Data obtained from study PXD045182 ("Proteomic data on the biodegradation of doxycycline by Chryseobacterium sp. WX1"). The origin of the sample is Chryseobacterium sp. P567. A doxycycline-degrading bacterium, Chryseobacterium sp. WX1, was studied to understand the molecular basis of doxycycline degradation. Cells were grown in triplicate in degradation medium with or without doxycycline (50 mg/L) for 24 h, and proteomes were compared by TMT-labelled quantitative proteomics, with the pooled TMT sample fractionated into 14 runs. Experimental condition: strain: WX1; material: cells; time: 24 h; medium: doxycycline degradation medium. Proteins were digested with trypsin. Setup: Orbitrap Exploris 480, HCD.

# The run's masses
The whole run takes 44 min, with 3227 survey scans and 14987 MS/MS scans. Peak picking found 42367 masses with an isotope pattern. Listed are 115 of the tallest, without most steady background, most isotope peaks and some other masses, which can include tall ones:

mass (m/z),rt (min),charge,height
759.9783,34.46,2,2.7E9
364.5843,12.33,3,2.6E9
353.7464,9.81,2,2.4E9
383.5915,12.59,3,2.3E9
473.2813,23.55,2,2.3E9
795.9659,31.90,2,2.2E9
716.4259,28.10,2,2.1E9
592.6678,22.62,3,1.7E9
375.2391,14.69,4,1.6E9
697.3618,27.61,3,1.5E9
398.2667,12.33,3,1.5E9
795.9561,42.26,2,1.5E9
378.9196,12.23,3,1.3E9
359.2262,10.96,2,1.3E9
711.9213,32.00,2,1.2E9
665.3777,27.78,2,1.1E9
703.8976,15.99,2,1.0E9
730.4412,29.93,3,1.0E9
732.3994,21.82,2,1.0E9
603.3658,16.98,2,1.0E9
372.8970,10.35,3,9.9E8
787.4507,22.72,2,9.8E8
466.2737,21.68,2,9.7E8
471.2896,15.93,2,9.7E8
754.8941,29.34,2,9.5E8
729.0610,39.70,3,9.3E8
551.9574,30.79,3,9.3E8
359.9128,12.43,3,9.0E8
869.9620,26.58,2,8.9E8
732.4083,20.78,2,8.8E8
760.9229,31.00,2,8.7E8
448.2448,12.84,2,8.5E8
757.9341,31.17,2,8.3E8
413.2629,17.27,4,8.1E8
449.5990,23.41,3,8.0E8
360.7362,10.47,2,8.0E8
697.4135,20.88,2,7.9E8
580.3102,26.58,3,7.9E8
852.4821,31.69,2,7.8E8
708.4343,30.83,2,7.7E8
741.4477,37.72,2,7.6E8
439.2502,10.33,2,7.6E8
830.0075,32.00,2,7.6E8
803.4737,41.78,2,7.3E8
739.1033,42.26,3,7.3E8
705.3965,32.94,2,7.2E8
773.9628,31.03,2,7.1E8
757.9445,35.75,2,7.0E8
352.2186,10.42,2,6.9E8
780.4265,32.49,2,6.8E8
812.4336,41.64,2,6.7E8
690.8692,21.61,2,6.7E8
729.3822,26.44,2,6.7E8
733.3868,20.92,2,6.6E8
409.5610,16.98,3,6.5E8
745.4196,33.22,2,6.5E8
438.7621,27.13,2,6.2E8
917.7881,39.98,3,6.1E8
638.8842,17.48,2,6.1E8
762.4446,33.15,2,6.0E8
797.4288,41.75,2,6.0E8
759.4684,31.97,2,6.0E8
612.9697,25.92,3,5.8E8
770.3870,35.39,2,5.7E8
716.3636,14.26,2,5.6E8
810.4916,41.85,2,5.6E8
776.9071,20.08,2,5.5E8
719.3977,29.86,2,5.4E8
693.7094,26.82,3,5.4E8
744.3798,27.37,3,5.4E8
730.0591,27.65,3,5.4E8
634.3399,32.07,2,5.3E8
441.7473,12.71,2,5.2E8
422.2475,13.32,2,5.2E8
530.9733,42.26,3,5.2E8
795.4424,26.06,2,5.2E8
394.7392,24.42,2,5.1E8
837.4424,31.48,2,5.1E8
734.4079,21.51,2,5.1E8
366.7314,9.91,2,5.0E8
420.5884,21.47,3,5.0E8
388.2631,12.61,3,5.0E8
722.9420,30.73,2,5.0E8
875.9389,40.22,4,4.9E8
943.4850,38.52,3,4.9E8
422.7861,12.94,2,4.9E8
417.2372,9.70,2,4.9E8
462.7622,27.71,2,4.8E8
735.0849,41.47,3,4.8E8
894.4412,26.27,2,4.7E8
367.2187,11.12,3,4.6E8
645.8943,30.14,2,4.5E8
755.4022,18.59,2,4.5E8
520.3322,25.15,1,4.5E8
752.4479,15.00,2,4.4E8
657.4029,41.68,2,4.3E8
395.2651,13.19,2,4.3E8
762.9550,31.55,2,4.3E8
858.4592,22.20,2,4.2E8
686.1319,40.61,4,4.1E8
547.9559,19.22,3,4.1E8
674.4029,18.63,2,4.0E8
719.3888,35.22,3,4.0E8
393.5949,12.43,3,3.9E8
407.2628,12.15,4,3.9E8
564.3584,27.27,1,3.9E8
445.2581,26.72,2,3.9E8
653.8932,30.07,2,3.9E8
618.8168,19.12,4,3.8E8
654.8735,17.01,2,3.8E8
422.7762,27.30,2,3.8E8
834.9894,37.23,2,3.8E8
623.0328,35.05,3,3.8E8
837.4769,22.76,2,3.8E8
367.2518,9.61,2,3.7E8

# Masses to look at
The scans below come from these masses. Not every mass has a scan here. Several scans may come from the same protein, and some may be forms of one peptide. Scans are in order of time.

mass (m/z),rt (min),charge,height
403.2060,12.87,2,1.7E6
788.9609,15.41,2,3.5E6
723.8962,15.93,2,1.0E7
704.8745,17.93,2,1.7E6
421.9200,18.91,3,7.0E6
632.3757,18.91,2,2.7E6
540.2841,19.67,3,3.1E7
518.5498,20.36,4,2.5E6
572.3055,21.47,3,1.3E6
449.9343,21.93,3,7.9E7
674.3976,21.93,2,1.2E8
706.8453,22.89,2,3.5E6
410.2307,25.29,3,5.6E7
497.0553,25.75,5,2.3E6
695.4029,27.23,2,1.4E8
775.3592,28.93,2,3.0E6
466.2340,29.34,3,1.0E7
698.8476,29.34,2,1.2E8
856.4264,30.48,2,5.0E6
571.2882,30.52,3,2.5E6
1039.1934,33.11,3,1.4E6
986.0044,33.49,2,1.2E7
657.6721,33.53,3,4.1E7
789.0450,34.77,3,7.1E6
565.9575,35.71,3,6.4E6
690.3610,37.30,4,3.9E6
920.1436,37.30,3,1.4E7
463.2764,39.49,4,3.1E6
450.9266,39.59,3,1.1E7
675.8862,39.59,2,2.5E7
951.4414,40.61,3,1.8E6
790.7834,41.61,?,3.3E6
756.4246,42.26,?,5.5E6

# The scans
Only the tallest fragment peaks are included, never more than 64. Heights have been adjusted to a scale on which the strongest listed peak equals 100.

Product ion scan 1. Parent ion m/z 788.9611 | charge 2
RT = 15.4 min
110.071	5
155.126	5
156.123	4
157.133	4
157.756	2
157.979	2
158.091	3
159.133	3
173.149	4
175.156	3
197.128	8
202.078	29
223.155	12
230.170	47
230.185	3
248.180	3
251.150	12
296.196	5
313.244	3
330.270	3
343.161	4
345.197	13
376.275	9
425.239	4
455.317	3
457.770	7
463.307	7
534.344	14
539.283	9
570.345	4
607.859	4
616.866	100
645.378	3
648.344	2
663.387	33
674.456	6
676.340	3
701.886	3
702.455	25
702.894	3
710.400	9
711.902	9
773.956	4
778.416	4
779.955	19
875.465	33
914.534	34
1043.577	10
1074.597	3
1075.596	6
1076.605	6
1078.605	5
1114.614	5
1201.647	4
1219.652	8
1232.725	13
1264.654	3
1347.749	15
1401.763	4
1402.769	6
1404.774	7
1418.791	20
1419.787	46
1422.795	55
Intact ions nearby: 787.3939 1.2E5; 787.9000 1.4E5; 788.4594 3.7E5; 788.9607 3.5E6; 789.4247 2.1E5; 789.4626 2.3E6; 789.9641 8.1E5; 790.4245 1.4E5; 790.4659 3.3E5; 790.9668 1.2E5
Peak labels:
376.275  y1
463.307  y2
534.344  y3
663.387  y4
778.416  y5
875.465  y6
1232.725  y7
616.866  y7^2+
345.197  b1
702.455  b2
914.534  b4
457.770  b4^2+
1043.577  b5
1114.614  b6
1201.647  b7
645.378  y4-18
607.859  y7-18^2+
674.456  a2
779.955  precursor-18^2+
455.317  internal K[+229.1629]P
570.345  internal K[+229.1629]PD
230.170  tag ion
Possible identities: {"[+229.1629]-DK[+229.1629]PDEASK[+229.1629]": "near certain"}
Source protein: Uncharacterized protein (EU348_02745, A0A411DIC2, Chryseobacterium indologenes)

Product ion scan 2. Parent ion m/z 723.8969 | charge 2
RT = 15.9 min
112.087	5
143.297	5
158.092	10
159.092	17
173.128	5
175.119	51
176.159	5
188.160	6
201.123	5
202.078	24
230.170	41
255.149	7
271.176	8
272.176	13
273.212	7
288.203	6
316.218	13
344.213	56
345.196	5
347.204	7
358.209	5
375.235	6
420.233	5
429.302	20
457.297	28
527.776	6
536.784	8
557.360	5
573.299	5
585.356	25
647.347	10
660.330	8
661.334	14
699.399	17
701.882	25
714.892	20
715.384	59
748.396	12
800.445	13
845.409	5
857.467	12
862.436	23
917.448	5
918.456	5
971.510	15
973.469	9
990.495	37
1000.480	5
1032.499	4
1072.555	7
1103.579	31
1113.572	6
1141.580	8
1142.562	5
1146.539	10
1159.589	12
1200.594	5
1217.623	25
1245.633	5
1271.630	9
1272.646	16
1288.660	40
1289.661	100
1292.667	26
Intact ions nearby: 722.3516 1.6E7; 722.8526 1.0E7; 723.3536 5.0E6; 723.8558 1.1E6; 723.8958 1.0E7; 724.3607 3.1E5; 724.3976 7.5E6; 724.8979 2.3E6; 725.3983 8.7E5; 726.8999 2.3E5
Peak labels:
175.119  y1
288.203  y2
375.235  y3
647.347  y6
748.396  y7
862.436  y8
990.495  y9
1103.579  y10
344.213  b1
457.297  b2
585.356  b3
699.399  b4
800.445  b5
857.467  b6
971.510  b7
1072.555  b8
1159.589  b9
158.092  y1-17
271.176  y2-17
358.209  y3-17
573.299  y5-17
845.409  y8-17
973.469  y9-17
1141.580  b9-18
1142.562  b9-17
316.218  a1
429.302  a2
557.360  a3
714.892  precursor-18^2+
715.384  precursor-17^2+
173.128  internal SL-28
201.123  internal SL
112.087  R-17 immonium
230.170  tag ion
Possible identities: {"[+229.1629]-NIQNTGNTSLR": "near certain"}
Source protein: TonB-dependent receptor (EU348_15455, A0A411DQA8, Chryseobacterium indologenes)

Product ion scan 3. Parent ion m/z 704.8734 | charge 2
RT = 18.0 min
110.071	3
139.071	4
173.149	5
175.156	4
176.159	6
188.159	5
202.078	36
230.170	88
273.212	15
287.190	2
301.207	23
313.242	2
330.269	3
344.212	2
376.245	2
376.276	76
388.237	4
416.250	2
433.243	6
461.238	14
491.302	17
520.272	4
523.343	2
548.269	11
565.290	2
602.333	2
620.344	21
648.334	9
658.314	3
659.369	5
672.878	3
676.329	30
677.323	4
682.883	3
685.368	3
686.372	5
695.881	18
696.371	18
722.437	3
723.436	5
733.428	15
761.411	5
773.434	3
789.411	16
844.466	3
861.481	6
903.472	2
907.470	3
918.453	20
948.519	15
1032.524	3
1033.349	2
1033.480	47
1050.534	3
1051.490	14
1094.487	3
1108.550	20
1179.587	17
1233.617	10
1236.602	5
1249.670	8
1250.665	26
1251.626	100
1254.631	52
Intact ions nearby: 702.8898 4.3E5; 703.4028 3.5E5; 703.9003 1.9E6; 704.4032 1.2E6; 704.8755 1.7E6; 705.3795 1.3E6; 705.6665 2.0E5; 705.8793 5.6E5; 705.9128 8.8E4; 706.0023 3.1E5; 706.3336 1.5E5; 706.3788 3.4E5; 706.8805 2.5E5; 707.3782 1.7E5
Peak labels:
376.276  y1
491.302  y2
620.344  y3
733.428  y4
861.481  y5
948.519  y6
1108.550  y7
301.207  b1
461.238  b2
548.269  b3
676.329  b4
789.411  b5
918.453  b6
1033.480  b7
602.333  y3-18
844.466  y5-17
658.314  b4-18
273.212  a1
433.243  a2
520.272  a3
648.334  a4
761.411  a5
696.371  precursor-17^2+
230.170  tag ion
Possible identities: {"[+229.1629]-AC[+57.0215]SQIEDK[+229.1629]": "very likely"}
Source protein: Acetyl-coenzyme A carboxylase carboxyl transferase subunit alpha (accA, A0A411DHZ3, Chryseobacterium indologenes)

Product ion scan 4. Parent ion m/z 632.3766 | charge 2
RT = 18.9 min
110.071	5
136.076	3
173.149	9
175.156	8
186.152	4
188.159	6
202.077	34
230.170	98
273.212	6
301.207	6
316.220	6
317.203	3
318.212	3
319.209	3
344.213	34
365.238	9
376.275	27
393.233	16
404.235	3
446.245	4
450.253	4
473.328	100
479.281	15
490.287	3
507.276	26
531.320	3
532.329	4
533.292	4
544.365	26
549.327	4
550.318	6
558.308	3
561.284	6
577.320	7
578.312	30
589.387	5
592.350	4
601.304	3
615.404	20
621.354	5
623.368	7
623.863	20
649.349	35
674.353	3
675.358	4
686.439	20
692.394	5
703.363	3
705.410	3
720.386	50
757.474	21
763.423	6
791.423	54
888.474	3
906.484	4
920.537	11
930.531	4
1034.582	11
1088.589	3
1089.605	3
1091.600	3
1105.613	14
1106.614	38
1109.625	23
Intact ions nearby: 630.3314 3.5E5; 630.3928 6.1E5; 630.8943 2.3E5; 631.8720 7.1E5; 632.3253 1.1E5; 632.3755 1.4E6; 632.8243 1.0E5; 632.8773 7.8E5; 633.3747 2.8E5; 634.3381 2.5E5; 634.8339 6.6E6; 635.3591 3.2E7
Peak labels:
376.275  y1
473.328  y2
544.365  y3
615.404  y4
686.439  y5
757.474  y6
920.537  y7
344.213  b1
507.276  b2
578.312  b3
649.349  b4
720.386  b5
791.423  b6
888.474  b7
561.284  b3-17
703.363  b5-17
316.220  a1
479.281  a2
550.318  a3
621.354  a4
692.394  a5
763.423  a6
623.368  precursor-18^2+
623.863  precursor-17^2+
136.076  Y immonium
230.170  tag ion
Possible identities: {"[+229.1629]-NYAAAAPK[+229.1629]": "near certain"}
Source protein: Uncharacterized protein (EU348_02745, A0A411DIC2, Chryseobacterium indologenes)

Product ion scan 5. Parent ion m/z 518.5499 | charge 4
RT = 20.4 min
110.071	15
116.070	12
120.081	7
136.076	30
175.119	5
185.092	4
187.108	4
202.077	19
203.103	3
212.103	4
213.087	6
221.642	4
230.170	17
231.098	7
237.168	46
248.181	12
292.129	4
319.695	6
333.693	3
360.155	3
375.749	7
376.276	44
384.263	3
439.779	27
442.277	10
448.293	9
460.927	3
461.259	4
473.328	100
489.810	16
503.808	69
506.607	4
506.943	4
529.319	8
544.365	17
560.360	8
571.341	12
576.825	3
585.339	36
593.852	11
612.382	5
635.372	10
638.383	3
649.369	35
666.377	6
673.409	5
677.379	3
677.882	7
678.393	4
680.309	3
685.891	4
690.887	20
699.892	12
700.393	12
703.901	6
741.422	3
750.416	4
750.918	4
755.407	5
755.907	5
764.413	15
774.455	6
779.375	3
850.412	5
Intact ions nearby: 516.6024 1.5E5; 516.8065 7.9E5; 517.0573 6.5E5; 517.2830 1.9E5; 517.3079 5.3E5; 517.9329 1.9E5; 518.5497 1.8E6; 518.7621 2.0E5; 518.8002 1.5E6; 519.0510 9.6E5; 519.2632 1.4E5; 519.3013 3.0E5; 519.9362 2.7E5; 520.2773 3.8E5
Peak labels:
376.276  y1
473.328  y2
237.168  y2^2+
544.365  y3
673.409  y4
774.455  y5
375.749  b2^2+
439.779  b3^2+
503.808  b4^2+
585.339  b5^2+
649.369  b6^2+
699.892  b7^2+
764.413  b8^2+
576.825  b5-17^2+
690.887  b7-18^2+
755.407  b8-18^2+
755.907  b8-17^2+
203.103  internal TE-28
213.087  internal TE-18
231.098  internal TE
292.129  internal YQ
136.076  Y immonium
230.170  tag ion
700.393  b7^2+ 13C
Possible identities: {"[+229.1629]-K[+229.1629]YQQYQTEAPK[+229.1629]": "near certain"}
Source protein: OmpH family outer membrane protein (EU348_12730, A0A411DNX3, Chryseobacterium indologenes)

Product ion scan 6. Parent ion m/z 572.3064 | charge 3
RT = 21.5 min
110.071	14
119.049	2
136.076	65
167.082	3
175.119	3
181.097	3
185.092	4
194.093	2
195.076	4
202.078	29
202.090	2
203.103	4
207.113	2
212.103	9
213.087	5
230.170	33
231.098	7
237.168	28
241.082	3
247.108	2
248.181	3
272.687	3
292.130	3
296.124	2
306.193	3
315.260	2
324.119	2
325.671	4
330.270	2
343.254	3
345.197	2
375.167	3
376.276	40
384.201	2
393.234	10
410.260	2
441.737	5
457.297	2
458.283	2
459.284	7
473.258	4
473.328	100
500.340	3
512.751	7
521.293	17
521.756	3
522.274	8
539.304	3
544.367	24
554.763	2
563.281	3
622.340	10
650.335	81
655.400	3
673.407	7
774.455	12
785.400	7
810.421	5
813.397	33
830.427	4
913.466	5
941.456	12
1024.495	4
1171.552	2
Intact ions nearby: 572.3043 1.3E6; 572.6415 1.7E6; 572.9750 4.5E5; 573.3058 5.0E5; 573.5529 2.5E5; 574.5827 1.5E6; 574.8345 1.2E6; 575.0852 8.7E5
Against scan 5, the neutral mass is about 356.27 Da lighter. The peaks in common include scan 5's y1, y2, y2^2+, y3, y4 and y5.
Peak labels:
376.276  y1
473.328  y2
237.168  y2^2+
544.367  y3
272.687  y3^2+
673.407  y4
774.455  y5
393.234  b1
521.293  b2
650.335  b3
813.397  b4
941.456  b5
1171.552  b7
655.400  y4-18
1024.495  b6-18
622.340  a3
785.400  a4
913.466  a5
203.103  internal TE-28
213.087  internal TE-18
231.098  internal TE
292.130  internal YQ
136.076  Y immonium
230.170  tag ion
Possible identities: {"[+229.1629]-YQQ[+0.9840]YQTEAPK[+229.1629]": "likely", "[+229.1629]-YQ[+0.9840]QYQTEAPK[+229.1629]": "long shot"}
Source protein: OmpH family outer membrane protein (EU348_12730, A0A411DNX3, Chryseobacterium indologenes)

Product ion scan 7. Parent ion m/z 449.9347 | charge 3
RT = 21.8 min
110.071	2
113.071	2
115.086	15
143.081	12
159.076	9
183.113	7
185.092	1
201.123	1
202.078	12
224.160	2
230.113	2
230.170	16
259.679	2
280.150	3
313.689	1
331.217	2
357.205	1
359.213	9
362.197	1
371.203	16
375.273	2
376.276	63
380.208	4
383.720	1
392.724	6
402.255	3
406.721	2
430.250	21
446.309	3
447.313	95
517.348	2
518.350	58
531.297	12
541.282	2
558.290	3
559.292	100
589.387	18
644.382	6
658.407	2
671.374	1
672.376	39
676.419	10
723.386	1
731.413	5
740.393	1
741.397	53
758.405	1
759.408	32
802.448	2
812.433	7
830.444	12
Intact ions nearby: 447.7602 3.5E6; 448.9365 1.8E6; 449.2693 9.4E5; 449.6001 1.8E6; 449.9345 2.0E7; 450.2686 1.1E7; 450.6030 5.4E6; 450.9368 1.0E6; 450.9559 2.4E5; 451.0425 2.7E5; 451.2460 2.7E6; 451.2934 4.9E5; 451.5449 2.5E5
Peak labels:
376.276  y1
447.313  y2
224.160  y2^2+
518.350  y3
259.679  y3^2+
589.387  y4
676.419  y5
359.213  b1
430.250  b2
559.292  b3
672.376  b4
759.408  b5
830.444  b6
658.407  y5-18
541.282  b3-18
741.397  b5-18
812.433  b6-18
331.217  a1
402.255  a2
531.297  a3
644.382  a4
731.413  a5
802.448  a6
115.086  internal AA-28
143.081  internal AA
159.076  internal SA
183.113  internal LS-18
201.123  internal LS
230.113  internal SAA
230.170  tag ion
Possible identities: {"[+229.1629]-EAELSAAAK[+229.1629]": "near certain"}
Source protein: a variant or close relative of Uncharacterized protein (EU348_02745, A0A411DIC2, Chryseobacterium indologenes)

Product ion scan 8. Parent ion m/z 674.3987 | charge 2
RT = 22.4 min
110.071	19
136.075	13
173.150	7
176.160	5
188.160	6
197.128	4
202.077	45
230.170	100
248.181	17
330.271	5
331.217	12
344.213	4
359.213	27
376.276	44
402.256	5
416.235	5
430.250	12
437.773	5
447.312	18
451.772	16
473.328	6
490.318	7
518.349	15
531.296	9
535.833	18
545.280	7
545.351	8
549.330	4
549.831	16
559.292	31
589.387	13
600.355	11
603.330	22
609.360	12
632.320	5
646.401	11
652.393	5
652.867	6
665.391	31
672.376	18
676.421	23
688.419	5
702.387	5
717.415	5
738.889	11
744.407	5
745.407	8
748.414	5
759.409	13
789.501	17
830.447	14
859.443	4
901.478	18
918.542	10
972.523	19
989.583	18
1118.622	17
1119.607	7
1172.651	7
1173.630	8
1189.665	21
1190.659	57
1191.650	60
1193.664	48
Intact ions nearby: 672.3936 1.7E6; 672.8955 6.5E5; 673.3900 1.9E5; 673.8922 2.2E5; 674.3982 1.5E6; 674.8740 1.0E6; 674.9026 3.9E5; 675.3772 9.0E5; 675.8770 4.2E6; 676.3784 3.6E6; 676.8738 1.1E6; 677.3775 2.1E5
The same neutral mass as scan 7, at another charge. The peaks in common include that scan's b4, b5, b6, y1, y2, y3, y4 and y5.
Peak labels:
376.276  y1
447.312  y2
518.349  y3
589.387  y4
676.421  y5
789.501  y6
918.542  y7
989.583  y8
359.213  b1
430.250  b2
559.292  b3
672.376  b4
759.409  b5
830.447  b6
901.478  b7
972.523  b8
331.217  a1
402.256  a2
531.296  a3
665.391  precursor-18^2+
230.170  tag ion
Possible identities: {"[+229.1629]-EAELSAAAK[+229.1629]": "near certain"}
Source protein: a variant or close relative of Uncharacterized protein (EU348_02745, A0A411DIC2, Chryseobacterium indologenes)

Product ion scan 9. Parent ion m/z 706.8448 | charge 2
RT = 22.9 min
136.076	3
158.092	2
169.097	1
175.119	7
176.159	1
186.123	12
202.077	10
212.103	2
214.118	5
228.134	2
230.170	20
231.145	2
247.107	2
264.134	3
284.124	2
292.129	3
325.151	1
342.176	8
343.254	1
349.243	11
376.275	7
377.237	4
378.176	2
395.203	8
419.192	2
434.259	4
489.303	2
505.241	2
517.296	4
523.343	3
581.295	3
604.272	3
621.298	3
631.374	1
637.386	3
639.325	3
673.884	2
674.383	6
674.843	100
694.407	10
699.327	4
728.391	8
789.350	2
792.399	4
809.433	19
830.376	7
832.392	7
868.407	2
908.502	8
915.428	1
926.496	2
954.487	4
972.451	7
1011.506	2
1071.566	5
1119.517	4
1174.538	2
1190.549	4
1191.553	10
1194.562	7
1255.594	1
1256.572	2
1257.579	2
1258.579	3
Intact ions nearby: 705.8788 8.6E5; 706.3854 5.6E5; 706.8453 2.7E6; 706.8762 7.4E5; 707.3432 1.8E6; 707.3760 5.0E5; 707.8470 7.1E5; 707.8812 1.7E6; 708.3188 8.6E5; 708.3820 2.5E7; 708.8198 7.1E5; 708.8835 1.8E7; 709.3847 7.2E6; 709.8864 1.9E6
Peak labels:
175.119  y1
395.203  y3
621.298  y5
832.392  y7
377.237  b1
434.259  b2
581.295  b3
158.092  y1-17
378.176  y3-17
604.272  y5-17
915.428  y8-64
972.451  y9-64
517.296  b3-64
728.391  b5-64
954.487  b7-64
1011.506  b8-64
349.243  a1
674.843  precursor-64^2+
136.076  Y immonium
230.170  tag ion
Possible identities: {"[+229.1629]-FGM[+15.9949]PNPEGYR": "near certain"}
Source protein: Acetyl-coenzyme A carboxylase carboxyl transferase subunit alpha (accA, A0A411DHZ3, Chryseobacterium indologenes)

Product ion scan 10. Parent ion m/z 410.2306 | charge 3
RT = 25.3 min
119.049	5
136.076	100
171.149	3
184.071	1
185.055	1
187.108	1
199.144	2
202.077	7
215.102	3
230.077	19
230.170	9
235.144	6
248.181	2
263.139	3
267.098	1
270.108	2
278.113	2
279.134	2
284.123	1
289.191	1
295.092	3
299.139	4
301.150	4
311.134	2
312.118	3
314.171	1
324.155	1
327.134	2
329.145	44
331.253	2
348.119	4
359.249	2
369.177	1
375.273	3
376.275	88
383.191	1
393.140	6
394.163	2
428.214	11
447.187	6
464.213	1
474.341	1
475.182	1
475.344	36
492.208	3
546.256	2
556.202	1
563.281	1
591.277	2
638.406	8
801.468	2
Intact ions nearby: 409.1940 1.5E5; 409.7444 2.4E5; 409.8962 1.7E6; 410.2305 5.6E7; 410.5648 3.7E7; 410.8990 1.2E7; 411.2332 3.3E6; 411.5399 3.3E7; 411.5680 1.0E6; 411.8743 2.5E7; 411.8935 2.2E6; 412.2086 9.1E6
Peak labels:
376.275  y1
475.344  y2
638.406  y3
801.468  y4
230.077  b2
329.145  b3
428.214  b4
591.277  b5
359.249  y1-17
311.134  b3-18
312.118  b3-17
301.150  a3
563.281  a5
171.149  internal VV-28
187.108  internal DV-28
199.144  internal VV
215.102  internal DV
235.144  internal VY-28
263.139  internal VY
299.139  internal YY-28
314.171  internal DVV
327.134  internal YY
136.076  Y immonium
230.170  tag ion
Possible identities: {"NDVVYYVK[+229.1629]": "near certain"}
Source protein: T9SS type A sorting domain-containing protein (EU348_08870, A0A411DLN1, Chryseobacterium indologenes)

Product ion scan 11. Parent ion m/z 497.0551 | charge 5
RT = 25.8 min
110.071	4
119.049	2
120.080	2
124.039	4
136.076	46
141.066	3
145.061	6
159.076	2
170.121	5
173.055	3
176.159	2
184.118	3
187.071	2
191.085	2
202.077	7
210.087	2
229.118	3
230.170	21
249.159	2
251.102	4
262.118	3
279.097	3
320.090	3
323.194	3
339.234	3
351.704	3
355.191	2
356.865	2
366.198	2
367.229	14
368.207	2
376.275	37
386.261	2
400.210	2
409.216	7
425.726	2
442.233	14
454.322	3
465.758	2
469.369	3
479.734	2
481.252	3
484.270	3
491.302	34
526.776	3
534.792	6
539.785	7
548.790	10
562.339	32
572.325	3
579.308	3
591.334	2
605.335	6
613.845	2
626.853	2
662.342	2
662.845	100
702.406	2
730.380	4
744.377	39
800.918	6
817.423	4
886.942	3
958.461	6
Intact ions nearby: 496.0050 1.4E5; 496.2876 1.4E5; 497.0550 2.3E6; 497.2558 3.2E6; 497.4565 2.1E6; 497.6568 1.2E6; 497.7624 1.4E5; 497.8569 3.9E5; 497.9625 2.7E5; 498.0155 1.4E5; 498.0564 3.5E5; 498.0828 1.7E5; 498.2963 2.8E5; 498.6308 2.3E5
Peak labels:
376.275  y1
491.302  y2
562.339  y3
355.191  y4^2+
367.229  b1
184.118  b1^2+
579.308  b3
368.207  b4^2+
548.790  b7^2+
366.198  b7^3+
605.335  b8^2+
662.845  b9^2+
442.233  b9^3+
744.377  b10^2+
800.918  b11^2+
886.942  b13^2+
323.194  y4-64^2+
817.423  y6-64
539.785  b7-18^2+
339.234  a1
145.061  internal N[+0.9840]G-28
159.076  internal AD-28
173.055  internal N[+0.9840]G
187.071  internal AD
229.118  internal LD
251.102  internal DY-28
279.097  internal DY
320.090  internal N[+0.9840]GM[+15.9949]
110.071  H immonium
136.076  Y immonium
230.170  tag ion
Possible identities: {"[+229.1629]-HPDRPYTLDYIN[+0.9840]GM[+15.9949]ADK[+229.1629]": "very likely"}
Source protein: Acetyl-coenzyme A carboxylase carboxyl transferase subunit alpha (accA, A0A411DHZ3, Chryseobacterium indologenes)

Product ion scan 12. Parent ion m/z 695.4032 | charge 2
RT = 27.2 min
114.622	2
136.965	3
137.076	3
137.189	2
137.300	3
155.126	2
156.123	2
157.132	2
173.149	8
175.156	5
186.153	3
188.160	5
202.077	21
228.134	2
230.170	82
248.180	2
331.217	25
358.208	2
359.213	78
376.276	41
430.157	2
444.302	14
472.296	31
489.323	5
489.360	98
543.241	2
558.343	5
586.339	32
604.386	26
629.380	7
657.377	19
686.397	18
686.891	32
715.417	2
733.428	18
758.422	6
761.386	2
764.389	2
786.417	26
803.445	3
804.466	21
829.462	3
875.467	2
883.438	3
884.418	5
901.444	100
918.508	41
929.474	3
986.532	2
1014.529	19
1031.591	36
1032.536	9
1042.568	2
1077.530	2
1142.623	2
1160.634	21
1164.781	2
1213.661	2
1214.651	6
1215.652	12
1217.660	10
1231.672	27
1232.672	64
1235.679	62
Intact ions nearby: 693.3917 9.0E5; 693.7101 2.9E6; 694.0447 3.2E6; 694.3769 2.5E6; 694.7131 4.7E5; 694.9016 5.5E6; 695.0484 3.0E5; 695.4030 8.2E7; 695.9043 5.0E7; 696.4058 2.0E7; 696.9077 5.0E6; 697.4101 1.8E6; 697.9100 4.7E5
Peak labels:
376.276  y1
489.360  y2
604.386  y3
733.428  y4
804.466  y5
918.508  y6
1031.591  y7
359.213  b1
472.296  b2
586.339  b3
657.377  b4
786.417  b5
901.444  b6
1014.529  b7
715.417  y4-18
358.208  y4-18^2+
883.438  b6-18
884.418  b6-17
331.217  a1
444.302  a2
558.343  a3
629.380  a4
758.422  a5
986.532  a7
686.397  precursor-18^2+
686.891  precursor-17^2+
228.134  internal IN
430.157  internal NAED
230.170  tag ion
Possible identities: {"[+229.1629]-EINAEDLK[+229.1629]": "near certain"}
Source protein: M28 family peptidase (EU348_21680, A0A411DTE9, Chryseobacterium indologenes)

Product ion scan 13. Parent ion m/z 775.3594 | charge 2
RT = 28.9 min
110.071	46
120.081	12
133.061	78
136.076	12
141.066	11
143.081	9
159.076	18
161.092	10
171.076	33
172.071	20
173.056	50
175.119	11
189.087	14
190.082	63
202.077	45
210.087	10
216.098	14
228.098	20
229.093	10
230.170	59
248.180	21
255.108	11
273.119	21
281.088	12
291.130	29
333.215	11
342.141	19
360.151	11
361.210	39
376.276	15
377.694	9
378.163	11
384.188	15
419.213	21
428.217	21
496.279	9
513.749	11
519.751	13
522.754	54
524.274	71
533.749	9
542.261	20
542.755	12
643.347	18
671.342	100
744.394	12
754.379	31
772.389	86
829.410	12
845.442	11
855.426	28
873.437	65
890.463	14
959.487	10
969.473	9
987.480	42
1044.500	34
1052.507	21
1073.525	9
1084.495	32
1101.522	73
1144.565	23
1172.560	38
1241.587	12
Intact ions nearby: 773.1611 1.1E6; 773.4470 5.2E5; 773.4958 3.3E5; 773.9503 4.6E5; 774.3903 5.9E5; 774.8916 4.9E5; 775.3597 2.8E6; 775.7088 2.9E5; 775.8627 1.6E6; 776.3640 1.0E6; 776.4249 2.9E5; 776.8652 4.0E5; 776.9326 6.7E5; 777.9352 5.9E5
Peak labels:
133.061  y1
190.082  y2
291.130  y3
378.163  y4
361.210  b1
524.274  b2
671.342  b3
772.389  b4
873.437  b5
987.480  b6
1044.500  b7
1101.522  b8
1172.560  b9
172.071  y2-18
173.056  y2-17
273.119  y3-18
360.151  y4-18
754.379  b4-18
855.426  b5-18
969.473  b6-18
1084.495  b8-17
1241.587  b10-18
333.215  a1
496.279  a2
643.347  a3
744.394  a4
845.442  a5
959.487  a6
1073.525  a8
1144.565  a9
141.066  internal AS-18
159.076  internal AS
161.092  internal ST-28
171.076  internal ST-18
189.087  internal ST
216.098  internal TN
229.093  internal NGG
120.081  F immonium
136.076  Y immonium
230.170  tag ion
Possible identities: {"[+229.1629]-MYFTTNGGASTGN": "near certain"}
Source protein: T9SS type A sorting domain-containing protein (EU348_08870, A0A411DLN1, Chryseobacterium indologenes)

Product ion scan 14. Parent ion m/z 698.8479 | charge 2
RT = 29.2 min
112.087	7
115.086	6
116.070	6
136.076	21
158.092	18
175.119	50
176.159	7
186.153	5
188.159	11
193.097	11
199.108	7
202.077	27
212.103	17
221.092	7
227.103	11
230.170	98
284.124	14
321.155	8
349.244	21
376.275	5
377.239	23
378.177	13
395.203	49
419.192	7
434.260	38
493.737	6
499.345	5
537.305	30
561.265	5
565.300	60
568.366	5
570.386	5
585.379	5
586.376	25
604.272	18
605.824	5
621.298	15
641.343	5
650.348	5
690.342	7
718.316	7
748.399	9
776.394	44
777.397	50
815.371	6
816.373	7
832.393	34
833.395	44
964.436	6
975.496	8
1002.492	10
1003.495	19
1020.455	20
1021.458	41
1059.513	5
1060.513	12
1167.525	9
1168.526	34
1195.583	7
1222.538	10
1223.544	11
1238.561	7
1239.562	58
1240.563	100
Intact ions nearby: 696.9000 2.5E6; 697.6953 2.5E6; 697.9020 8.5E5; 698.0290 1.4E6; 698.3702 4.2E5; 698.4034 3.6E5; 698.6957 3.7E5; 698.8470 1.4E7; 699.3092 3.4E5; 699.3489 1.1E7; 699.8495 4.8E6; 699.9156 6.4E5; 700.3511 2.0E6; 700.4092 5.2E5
Compared with scan 9, the neutral mass is about 15.99 Da lighter. Recurring here: scan 9's b1, b2, y1, y3, y5 and y7. Moved by the same mass: that scan's b3 to 565.300.
Peak labels:
175.119  y1
395.203  y3
621.298  y5
832.393  y7
1020.455  y9
377.239  b1
434.260  b2
565.300  b3
776.394  b5
1002.492  b7
1059.513  b8
158.092  y1-17
321.155  y2-17
378.177  y3-17
604.272  y5-17
718.316  y6-17
815.371  y7-17
349.244  a1
537.305  a3
748.399  a5
284.124  internal PEG
112.087  R-17 immonium
136.076  Y immonium
230.170  tag ion
Possible identities: {"[+229.1629]-FGMPNPEGYR": "near certain"}
Source protein: Acetyl-coenzyme A carboxylase carboxyl transferase subunit alpha (accA, A0A411DHZ3, Chryseobacterium indologenes)

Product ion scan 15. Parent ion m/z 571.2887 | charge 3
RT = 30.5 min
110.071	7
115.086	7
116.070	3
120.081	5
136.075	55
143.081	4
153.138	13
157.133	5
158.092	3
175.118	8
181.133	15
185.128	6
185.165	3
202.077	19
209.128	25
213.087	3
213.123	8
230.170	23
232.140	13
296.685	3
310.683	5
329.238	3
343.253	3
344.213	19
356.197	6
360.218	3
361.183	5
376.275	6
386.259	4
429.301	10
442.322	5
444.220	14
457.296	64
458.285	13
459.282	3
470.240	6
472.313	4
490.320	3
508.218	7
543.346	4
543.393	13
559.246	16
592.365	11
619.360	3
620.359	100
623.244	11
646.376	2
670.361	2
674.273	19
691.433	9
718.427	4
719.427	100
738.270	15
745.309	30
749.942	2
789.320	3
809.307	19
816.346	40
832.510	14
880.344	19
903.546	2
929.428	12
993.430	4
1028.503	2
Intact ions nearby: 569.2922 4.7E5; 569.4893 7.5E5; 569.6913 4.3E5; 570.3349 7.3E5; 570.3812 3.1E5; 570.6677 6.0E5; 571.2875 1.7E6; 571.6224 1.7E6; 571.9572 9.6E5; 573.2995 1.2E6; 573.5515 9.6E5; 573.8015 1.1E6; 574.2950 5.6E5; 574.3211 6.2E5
Peak labels:
175.118  y1
232.140  y2
361.183  y3
508.218  y4
623.244  y5
738.270  y6
809.307  y7
880.344  y8
993.430  y9
344.213  b1
457.296  b2
620.359  b3
719.427  b4
832.510  b5
903.546  b6
158.092  y1-17
444.220  y4-64
559.246  y5-64
674.273  y6-64
745.309  y7-64
816.346  y8-64
929.428  y9-64
1028.503  y10-64
429.301  a2
592.365  a3
691.433  a4
115.086  internal AA-28
143.081  internal AA
157.133  internal IA-28
185.128  internal IA
136.075  Y immonium
230.170  tag ion
Possible identities: {"[+229.1629]-NLYVIAADDM[+15.9949]EGR": "near certain"}
Source protein: M28 family peptidase (EU348_21680, A0A411DTE9, Chryseobacterium indologenes)

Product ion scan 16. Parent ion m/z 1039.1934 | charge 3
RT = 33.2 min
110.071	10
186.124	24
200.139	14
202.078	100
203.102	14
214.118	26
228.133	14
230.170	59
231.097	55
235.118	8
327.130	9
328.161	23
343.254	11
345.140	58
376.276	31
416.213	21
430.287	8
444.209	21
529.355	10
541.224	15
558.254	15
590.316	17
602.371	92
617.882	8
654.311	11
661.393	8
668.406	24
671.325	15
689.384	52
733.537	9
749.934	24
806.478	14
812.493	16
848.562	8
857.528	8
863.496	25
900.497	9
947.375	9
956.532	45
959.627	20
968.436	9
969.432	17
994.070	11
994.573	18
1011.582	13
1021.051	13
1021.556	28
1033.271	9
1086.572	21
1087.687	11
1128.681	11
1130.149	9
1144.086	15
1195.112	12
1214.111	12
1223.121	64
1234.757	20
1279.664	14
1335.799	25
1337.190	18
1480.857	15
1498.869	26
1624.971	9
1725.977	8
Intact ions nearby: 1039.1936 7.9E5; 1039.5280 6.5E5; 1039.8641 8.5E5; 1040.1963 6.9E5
Peak labels:
376.276  y1
602.371  y3
959.627  y4
1087.687  y5
1234.757  y6
617.882  y6^2+
1335.799  y7
668.406  y7^2+
1498.869  y8
749.934  y8^2+
806.478  y9^2+
1725.977  y10
863.496  y10^2+
956.532  y12^2+
1021.051  y13^2+
1086.572  y14^2+
1144.086  y15^2+
1223.121  y17^2+
1279.664  y18^2+
231.097  b2
345.140  b3
444.209  b4
558.254  b5
1480.857  y8-18
1214.111  y17-18^2+
327.130  b3-18
541.224  b5-17
654.311  b6-17
203.102  a2
416.213  a4
186.124  internal NV-28
200.139  internal NI-28
214.118  internal NV
228.133  internal NI
328.161  internal NVN
230.170  tag ion
1021.556  y13^2+ 13C
Possible identities: {"TENVNIGTDMEGENIYTFQK[+229.1629]PEK[+229.1629]": "near certain"}
Source protein: RNA methyltransferase (EU348_22010, A0A411DTJ9, Chryseobacterium indologenes)

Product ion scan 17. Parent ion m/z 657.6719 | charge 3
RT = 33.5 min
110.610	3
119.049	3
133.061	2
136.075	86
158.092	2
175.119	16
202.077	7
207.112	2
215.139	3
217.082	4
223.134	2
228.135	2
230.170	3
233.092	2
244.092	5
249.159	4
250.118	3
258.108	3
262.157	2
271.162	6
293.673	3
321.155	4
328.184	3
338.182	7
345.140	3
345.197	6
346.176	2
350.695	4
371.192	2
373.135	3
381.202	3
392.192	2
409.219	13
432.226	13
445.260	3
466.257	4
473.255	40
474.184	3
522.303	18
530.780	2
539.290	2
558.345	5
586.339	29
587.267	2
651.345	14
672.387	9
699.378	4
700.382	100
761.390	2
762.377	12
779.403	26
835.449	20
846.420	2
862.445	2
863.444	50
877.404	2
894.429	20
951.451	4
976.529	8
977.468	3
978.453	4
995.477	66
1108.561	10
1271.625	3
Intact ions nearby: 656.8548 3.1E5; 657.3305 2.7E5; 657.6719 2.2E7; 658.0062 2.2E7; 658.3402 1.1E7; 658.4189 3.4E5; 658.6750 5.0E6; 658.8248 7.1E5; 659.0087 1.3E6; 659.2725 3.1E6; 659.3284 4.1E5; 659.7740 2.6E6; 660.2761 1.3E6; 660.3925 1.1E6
Peak labels:
175.119  y1
338.182  y2
409.219  y3
522.303  y4
651.345  y5
779.403  y6
894.429  y7
995.477  y8
1108.561  y9
1271.625  y10
345.197  b1
473.255  b2
586.339  b3
700.382  b4
863.444  b5
976.529  b6
158.092  y1-17
321.155  y2-17
392.192  y3-17
761.390  y6-18
762.377  y6-17
381.202  y6-18^2+
877.404  y7-17
977.468  y8-18
978.453  y8-17
846.420  b5-17
445.260  a2
558.345  a3
672.387  a4
835.449  a5
215.139  internal IT
217.082  internal TD
228.135  internal LN
244.092  internal DQ
258.108  internal QE
345.140  internal TDQ
371.192  internal QEL
373.135  internal DQE
474.184  internal TDQE
136.075  Y immonium
230.170  tag ion
Possible identities: {"[+229.1629]-DQLNYITDQELAYR": "near certain"}
Source protein: TonB-dependent receptor (EU348_15455, A0A411DQA8, Chryseobacterium indologenes)

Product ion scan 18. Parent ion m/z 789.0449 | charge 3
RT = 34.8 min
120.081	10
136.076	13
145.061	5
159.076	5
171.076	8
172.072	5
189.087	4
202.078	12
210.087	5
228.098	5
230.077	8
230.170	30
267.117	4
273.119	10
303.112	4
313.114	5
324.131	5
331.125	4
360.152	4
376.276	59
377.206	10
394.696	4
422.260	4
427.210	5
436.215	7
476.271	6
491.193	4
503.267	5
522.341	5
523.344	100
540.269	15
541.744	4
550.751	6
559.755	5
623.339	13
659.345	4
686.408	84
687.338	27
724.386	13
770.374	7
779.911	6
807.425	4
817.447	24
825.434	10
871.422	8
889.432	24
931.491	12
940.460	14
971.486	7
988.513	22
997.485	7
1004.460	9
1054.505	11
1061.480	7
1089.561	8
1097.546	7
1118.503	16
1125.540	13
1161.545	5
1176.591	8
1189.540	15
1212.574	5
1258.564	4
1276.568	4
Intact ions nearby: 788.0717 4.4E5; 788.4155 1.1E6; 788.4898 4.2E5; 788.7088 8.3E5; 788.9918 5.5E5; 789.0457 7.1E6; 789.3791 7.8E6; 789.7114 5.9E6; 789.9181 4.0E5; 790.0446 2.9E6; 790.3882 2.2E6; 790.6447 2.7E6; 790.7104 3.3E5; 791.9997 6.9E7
Peak labels:
376.276  y1
523.344  y2
686.408  y3
817.447  y4
931.491  y5
988.513  y6
1089.561  y7
1176.591  y8
377.206  b1
540.269  b2
687.338  b3
889.432  b5
1004.460  b6
1061.480  b7
1118.503  b8
1189.540  b9
1276.568  b10
971.486  y6-17
476.271  b2-64
623.339  b3-64
724.386  b4-64
770.374  b4-18
825.434  b5-64
871.422  b5-18
940.460  b6-64
997.485  b7-64
1054.505  b8-64
1125.540  b9-64
1212.574  b10-64
1258.564  b10-18
659.345  a3
1161.545  a9
159.076  internal AS
171.076  internal ST-18
172.072  internal GN
189.087  internal ST
230.077  internal N[+0.9840]GG
273.119  internal TGN
303.112  internal GNM
331.125  internal TN[+0.9840]GG
360.152  internal STGN
120.081  F immonium
136.076  Y immonium
230.170  tag ion
Possible identities: {"[+229.1629]-M[+15.9949]YFTTN[+0.9840]GGASTGNMYFK[+229.1629]": "near certain"}
Source protein: T9SS type A sorting domain-containing protein (EU348_08870, A0A411DLN1, Chryseobacterium indologenes)

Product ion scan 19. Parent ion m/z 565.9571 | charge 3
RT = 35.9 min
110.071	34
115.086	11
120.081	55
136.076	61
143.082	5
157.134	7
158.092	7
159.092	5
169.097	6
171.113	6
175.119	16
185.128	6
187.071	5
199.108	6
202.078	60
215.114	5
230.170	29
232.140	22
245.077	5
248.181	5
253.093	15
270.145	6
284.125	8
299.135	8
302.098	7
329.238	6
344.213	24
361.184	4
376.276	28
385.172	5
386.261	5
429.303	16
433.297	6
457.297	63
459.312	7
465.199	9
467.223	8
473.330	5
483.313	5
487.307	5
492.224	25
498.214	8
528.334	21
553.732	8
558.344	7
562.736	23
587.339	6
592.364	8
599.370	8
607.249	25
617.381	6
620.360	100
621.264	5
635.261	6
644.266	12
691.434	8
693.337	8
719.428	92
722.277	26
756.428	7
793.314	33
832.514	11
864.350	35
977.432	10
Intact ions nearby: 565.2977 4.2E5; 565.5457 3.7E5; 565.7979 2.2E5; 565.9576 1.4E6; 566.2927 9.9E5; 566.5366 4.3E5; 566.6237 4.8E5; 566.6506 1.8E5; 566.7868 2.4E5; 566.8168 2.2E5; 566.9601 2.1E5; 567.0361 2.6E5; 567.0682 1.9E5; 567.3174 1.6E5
Against scan 15, the neutral mass is about 15.99 Da lighter. Shared peaks include scan 15's b1, b2, b3, b4, b5, y1, y2 and y3. Shifted by that mass: that scan's y4 to 492.224, y5 to 607.249, y6 to 722.277, y7 to 793.314, y8 to 864.350.
Peak labels:
175.119  y1
232.140  y2
361.184  y3
492.224  y4
607.249  y5
722.277  y6
793.314  y7
864.350  y8
977.432  y9
344.213  b1
457.297  b2
620.360  b3
719.428  b4
832.514  b5
158.092  y1-17
215.114  y2-17
429.303  a2
592.364  a3
691.434  a4
115.086  internal AA-28
143.082  internal AA
157.134  internal IA-28
185.128  internal IA
187.071  internal AD
302.098  internal ADD
136.076  Y immonium
230.170  tag ion
Possible identities: {"[+229.1629]-NLYVIAADDMEGR": "near certain"}
Source protein: M28 family peptidase (EU348_21680, A0A411DTE9, Chryseobacterium indologenes)

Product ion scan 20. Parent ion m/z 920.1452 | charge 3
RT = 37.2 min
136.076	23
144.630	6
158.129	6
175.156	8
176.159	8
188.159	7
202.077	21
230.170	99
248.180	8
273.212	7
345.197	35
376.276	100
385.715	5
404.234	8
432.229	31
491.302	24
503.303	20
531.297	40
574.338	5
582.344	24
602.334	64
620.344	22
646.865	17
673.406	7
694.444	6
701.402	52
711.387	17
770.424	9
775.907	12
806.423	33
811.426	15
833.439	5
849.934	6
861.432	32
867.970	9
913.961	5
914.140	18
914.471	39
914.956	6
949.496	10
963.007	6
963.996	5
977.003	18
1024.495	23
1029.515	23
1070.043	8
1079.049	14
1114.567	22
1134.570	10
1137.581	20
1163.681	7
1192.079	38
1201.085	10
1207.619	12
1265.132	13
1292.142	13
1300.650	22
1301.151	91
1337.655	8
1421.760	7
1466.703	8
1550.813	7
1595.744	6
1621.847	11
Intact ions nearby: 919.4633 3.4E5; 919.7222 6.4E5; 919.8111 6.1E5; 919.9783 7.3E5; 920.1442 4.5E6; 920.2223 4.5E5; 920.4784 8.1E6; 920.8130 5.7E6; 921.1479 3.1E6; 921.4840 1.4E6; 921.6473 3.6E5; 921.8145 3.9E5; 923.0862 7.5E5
Peak labels:
376.276  y1
491.302  y2
620.344  y3
806.423  y4
1163.681  y5
582.344  y5^2+
646.865  y6^2+
1421.760  y7
711.387  y7^2+
1550.813  y8
775.907  y8^2+
1621.847  y9
811.426  y9^2+
867.970  y10^2+
949.496  y11^2+
1029.515  y12^2+
1079.049  y13^2+
1114.567  y14^2+
1207.619  y16^2+
345.197  b1
432.229  b2
531.297  b3
602.334  b4
701.402  b5
861.432  b6
1024.495  b7
1137.581  b8
1337.655  b10
1466.703  b11
1595.744  b12
977.003  b13^2+
1070.043  b14^2+
1134.570  b15^2+
1192.079  b16^2+
404.234  a2
503.303  a3
574.338  a4
673.406  a5
833.439  a6
914.140  precursor-18^3+
914.471  precursor-17^3+
136.076  Y immonium
230.170  tag ion
Possible identities: {"[+229.1629]-DSVAVC[+57.0215]YLAEEEK[+229.1629]WEDK[+229.1629]": "near certain"}
Source protein: RNA methyltransferase (EU348_22010, A0A411DTJ9, Chryseobacterium indologenes)

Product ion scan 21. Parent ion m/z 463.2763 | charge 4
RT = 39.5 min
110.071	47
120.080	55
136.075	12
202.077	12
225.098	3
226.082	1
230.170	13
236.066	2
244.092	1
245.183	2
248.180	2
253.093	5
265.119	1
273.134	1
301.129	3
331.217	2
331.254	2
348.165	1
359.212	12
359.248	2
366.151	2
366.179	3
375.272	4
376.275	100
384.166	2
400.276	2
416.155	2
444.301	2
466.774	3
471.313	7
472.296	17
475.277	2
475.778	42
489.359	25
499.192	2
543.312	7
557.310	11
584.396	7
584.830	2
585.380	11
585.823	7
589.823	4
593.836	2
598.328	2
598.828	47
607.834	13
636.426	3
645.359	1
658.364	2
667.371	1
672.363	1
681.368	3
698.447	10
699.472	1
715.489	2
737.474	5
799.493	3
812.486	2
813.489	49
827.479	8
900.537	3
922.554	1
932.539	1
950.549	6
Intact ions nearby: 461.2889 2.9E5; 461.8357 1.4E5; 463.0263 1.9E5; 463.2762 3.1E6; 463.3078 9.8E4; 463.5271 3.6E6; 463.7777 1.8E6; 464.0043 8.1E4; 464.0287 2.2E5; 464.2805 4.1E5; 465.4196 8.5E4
Peak labels:
376.275  y1
489.359  y2
245.183  y2^2+
636.426  y3
737.474  y4
900.537  y5
359.212  b1
472.296  b2
585.380  b3
813.489  b5
950.549  b6
475.778  b6^2+
557.310  b7^2+
607.834  b8^2+
681.368  b9^2+
359.248  y1-17
932.539  b6-18
466.774  b6-18^2+
598.828  b8-18^2+
672.363  b9-18^2+
331.217  a1
444.301  a2
922.554  a6
225.098  internal DH-28
253.093  internal DH
265.119  internal YT
273.134  internal HY-28
301.129  internal HY
366.179  internal LDH
416.155  internal DHY
110.071  H immonium
120.080  F immonium
136.075  Y immonium
230.170  tag ion
Possible identities: {"[+229.1629]-ELLLDHYTFLK[+229.1629]": "near certain"}
Source protein: Arsenate reductase (AOB46_05415, A0A0N0IXK7, Chryseobacterium indologenes)

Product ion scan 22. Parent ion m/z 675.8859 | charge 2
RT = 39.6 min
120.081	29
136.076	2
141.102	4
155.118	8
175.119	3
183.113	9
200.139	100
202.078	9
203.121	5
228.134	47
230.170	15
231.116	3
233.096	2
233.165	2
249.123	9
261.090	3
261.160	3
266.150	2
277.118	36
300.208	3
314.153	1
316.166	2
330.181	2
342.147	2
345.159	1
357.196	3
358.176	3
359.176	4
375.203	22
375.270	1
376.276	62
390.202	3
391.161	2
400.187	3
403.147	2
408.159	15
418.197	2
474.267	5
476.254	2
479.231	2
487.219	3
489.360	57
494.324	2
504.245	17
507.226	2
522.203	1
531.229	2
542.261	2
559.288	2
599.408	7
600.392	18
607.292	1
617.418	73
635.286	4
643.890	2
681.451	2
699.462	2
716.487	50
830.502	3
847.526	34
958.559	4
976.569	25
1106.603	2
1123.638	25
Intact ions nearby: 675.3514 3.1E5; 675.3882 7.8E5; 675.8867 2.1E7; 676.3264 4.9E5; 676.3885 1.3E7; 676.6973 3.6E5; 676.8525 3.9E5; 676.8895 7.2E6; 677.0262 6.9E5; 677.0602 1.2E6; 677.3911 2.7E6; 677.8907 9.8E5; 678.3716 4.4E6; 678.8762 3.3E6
Peak labels:
376.276  y1
489.360  y2
617.418  y3
716.487  y4
847.526  y5
976.569  y6
1123.638  y7
228.134  b2
375.203  b3
504.245  b4
635.286  b5
599.408  y3-18
600.392  y3-17
699.462  y4-17
830.502  y5-17
958.559  y6-18
1106.603  y7-17
357.196  b3-18
358.176  b3-17
487.219  b4-17
200.139  a2
476.254  a4
607.292  a5
203.121  internal MV-28
231.116  internal MV
233.096  internal EM-28
233.165  internal IF-28
249.123  internal FE-28
261.090  internal EM
261.160  internal IF
277.118  internal FE
359.176  internal MVQ
390.202  internal IFE
408.159  internal FEM
507.226  internal FEMV
120.081  F immonium
230.170  tag ion
Possible identities: {"NIFEMVQLK[+229.1629]": "near certain"}
Source protein: Acetyl-coenzyme A carboxylase carboxyl transferase subunit alpha (accA, A0A411DHZ3, Chryseobacterium indologenes)

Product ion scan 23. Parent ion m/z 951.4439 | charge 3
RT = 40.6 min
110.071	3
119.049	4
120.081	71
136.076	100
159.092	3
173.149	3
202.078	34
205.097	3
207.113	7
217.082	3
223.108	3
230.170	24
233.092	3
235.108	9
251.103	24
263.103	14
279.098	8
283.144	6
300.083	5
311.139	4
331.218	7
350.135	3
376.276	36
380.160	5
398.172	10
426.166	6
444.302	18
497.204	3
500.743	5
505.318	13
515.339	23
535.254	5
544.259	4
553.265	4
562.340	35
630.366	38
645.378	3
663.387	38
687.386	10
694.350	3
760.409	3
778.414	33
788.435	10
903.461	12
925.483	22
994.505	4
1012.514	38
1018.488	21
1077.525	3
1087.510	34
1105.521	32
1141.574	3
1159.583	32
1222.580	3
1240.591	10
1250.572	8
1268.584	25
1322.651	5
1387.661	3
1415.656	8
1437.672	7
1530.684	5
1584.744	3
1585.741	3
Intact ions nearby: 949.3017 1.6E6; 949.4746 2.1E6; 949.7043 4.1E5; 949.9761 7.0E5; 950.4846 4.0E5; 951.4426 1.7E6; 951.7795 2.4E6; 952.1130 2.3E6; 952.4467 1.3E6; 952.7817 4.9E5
Peak labels:
376.276  y1
505.318  y2
562.340  y3
663.387  y4
778.414  y5
925.483  y6
1012.514  y7
1159.583  y8
1322.651  y9
1437.672  y10
1584.744  y11
331.218  b1
444.302  b2
515.339  b3
630.366  b4
687.386  b5
788.435  b6
903.461  b7
1018.488  b8
1105.521  b9
1268.584  b10
1415.656  b11
1530.684  b12
645.378  y4-18
760.409  y5-18
994.505  y7-18
1141.574  y8-18
1087.510  b9-18
1250.572  b10-18
1077.525  a9
1240.591  a10
1387.661  a11
207.113  internal FS-28
217.082  internal TD
223.108  internal SY-28
233.092  internal SY-18
235.108  internal FS
251.103  internal SY
263.103  internal FN[+0.9840]
279.098  internal N[+0.9840]Y
283.144  internal YF-28
311.139  internal YF
350.135  internal SFD
380.160  internal SYF-18
398.172  internal SYF
426.166  internal YFN[+0.9840]
497.204  internal FSFD
120.081  F immonium
136.076  Y immonium
230.170  tag ion
1585.741  y11 13C
Possible identities: {"[+229.1629]-TIAN[+0.9840]GTDDSYFN[+0.9840]YFSFDTGEK[+229.1629]": "near certain"}
Source protein: T9SS type A sorting domain-containing protein (EU348_08870, A0A411DLN1, Chryseobacterium indologenes)

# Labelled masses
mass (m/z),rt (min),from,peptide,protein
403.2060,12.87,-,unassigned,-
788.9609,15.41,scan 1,[+229.1629]-DK[+229.1629]PDEASK[+229.1629],Uncharacterized protein (A0A411DIC2)
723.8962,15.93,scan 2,[+229.1629]-NIQNTGNTSLR,TonB-dependent receptor (A0A411DQA8)
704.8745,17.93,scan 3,[+229.1629]-AC[+57.0215]SQIEDK[+229.1629],accA
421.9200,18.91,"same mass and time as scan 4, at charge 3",[+229.1629]-NYAAAAPK[+229.1629],Uncharacterized protein (A0A411DIC2)
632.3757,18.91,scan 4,[+229.1629]-NYAAAAPK[+229.1629],Uncharacterized protein (A0A411DIC2)
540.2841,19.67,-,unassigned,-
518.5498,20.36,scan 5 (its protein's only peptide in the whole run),[+229.1629]-K[+229.1629]YQQYQTEAPK[+229.1629],OmpH family outer membrane protein (A0A411DNX3) (rests on one peptide)
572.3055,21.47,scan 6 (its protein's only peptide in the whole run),[+229.1629]-YQQ[+0.9840]YQTEAPK[+229.1629] (site uncertain),OmpH family outer membrane protein (A0A411DNX3) (rests on one peptide)
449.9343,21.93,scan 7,[+229.1629]-EAELSAAAK[+229.1629],a variant or close relative of Uncharacterized protein (A0A411DIC2)
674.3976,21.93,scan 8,[+229.1629]-EAELSAAAK[+229.1629],a variant or close relative of Uncharacterized protein (A0A411DIC2)
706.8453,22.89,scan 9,[+229.1629]-FGM[+15.9949]PNPEGYR,accA
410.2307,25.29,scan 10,NDVVYYVK[+229.1629],T9SS type A sorting domain-containing protein (A0A411DLN1)
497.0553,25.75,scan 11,[+229.1629]-HPDRPYTLDYIN[+0.9840]GM[+15.9949]ADK[+229.1629],accA
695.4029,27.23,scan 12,[+229.1629]-EINAEDLK[+229.1629],M28 family peptidase (A0A411DTE9)
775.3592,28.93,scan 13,[+229.1629]-MYFTTNGGASTGN,T9SS type A sorting domain-containing protein (A0A411DLN1)
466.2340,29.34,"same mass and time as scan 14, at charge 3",[+229.1629]-FGMPNPEGYR,accA
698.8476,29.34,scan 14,[+229.1629]-FGMPNPEGYR,accA
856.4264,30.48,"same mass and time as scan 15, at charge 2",[+229.1629]-NLYVIAADDM[+15.9949]EGR,M28 family peptidase (A0A411DTE9)
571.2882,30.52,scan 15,[+229.1629]-NLYVIAADDM[+15.9949]EGR,M28 family peptidase (A0A411DTE9)
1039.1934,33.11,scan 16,TENVNIGTDMEGENIYTFQK[+229.1629]PEK[+229.1629],RNA methyltransferase (A0A411DTJ9)
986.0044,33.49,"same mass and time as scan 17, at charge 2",[+229.1629]-DQLNYITDQELAYR,TonB-dependent receptor (A0A411DQA8)
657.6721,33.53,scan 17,[+229.1629]-DQLNYITDQELAYR,TonB-dependent receptor (A0A411DQA8)
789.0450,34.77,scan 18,[+229.1629]-M[+15.9949]YFTTN[+0.9840]GGASTGNMYFK[+229.1629],T9SS type A sorting domain-containing protein (A0A411DLN1)
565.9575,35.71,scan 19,[+229.1629]-NLYVIAADDMEGR,M28 family peptidase (A0A411DTE9)
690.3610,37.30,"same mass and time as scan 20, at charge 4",[+229.1629]-DSVAVC[+57.0215]YLAEEEK[+229.1629]WEDK[+229.1629],RNA methyltransferase (A0A411DTJ9)
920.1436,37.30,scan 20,[+229.1629]-DSVAVC[+57.0215]YLAEEEK[+229.1629]WEDK[+229.1629],RNA methyltransferase (A0A411DTJ9)
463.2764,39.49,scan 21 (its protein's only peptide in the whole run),[+229.1629]-ELLLDHYTFLK[+229.1629],Arsenate reductase (A0A0N0IXK7) (rests on one peptide)
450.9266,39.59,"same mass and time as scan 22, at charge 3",NIFEMVQLK[+229.1629],accA
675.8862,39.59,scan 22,NIFEMVQLK[+229.1629],accA
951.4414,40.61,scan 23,[+229.1629]-TIAN[+0.9840]GTDDSYFN[+0.9840]YFSFDTGEK[+229.1629],T9SS type A sorting domain-containing protein (A0A411DLN1)
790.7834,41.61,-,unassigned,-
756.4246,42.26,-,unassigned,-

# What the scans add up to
- Scans 1, 4, 7 and 8: 3 peptides of Uncharacterized protein (EU348_02745, A0A411DIC2, Chryseobacterium indologenes) or of its close relatives.
- Scans 2 and 17: 2 peptides of TonB-dependent receptor (EU348_15455, A0A411DQA8, Chryseobacterium indologenes). These scans cover residues 331-344 and 453-463 of its 922 residues.
- Scans 3, 9, 11, 14 and 22: 4 peptides of Acetyl-coenzyme A carboxylase carboxyl transferase subunit alpha (accA, A0A411DHZ3, Chryseobacterium indologenes). These scans cover residues 34-41, 64-80, 129-138 and 181-189 of its 318 residues.
- Scans 5 and 6: 2 peptides of OmpH family outer membrane protein (EU348_12730, A0A411DNX3, Chryseobacterium indologenes). These scans cover residues 68-78 of its 167 residues.
- Scans 10, 13, 18 and 23: 4 peptides of T9SS type A sorting domain-containing protein (EU348_08870, A0A411DLN1, Chryseobacterium indologenes). These scans cover residues 196-216, 297-304 and 312-328 of its 430 residues.
- Scans 12, 15 and 19: 2 peptides of M28 family peptidase (EU348_21680, A0A411DTE9, Chryseobacterium indologenes). These scans cover residues 45-52 and 54-66 of its 346 residues.
- Scans 16 and 20: 2 peptides of RNA methyltransferase (EU348_22010, A0A411DTJ9, Chryseobacterium indologenes). These scans cover residues 80-96 and 165-187 of its 241 residues.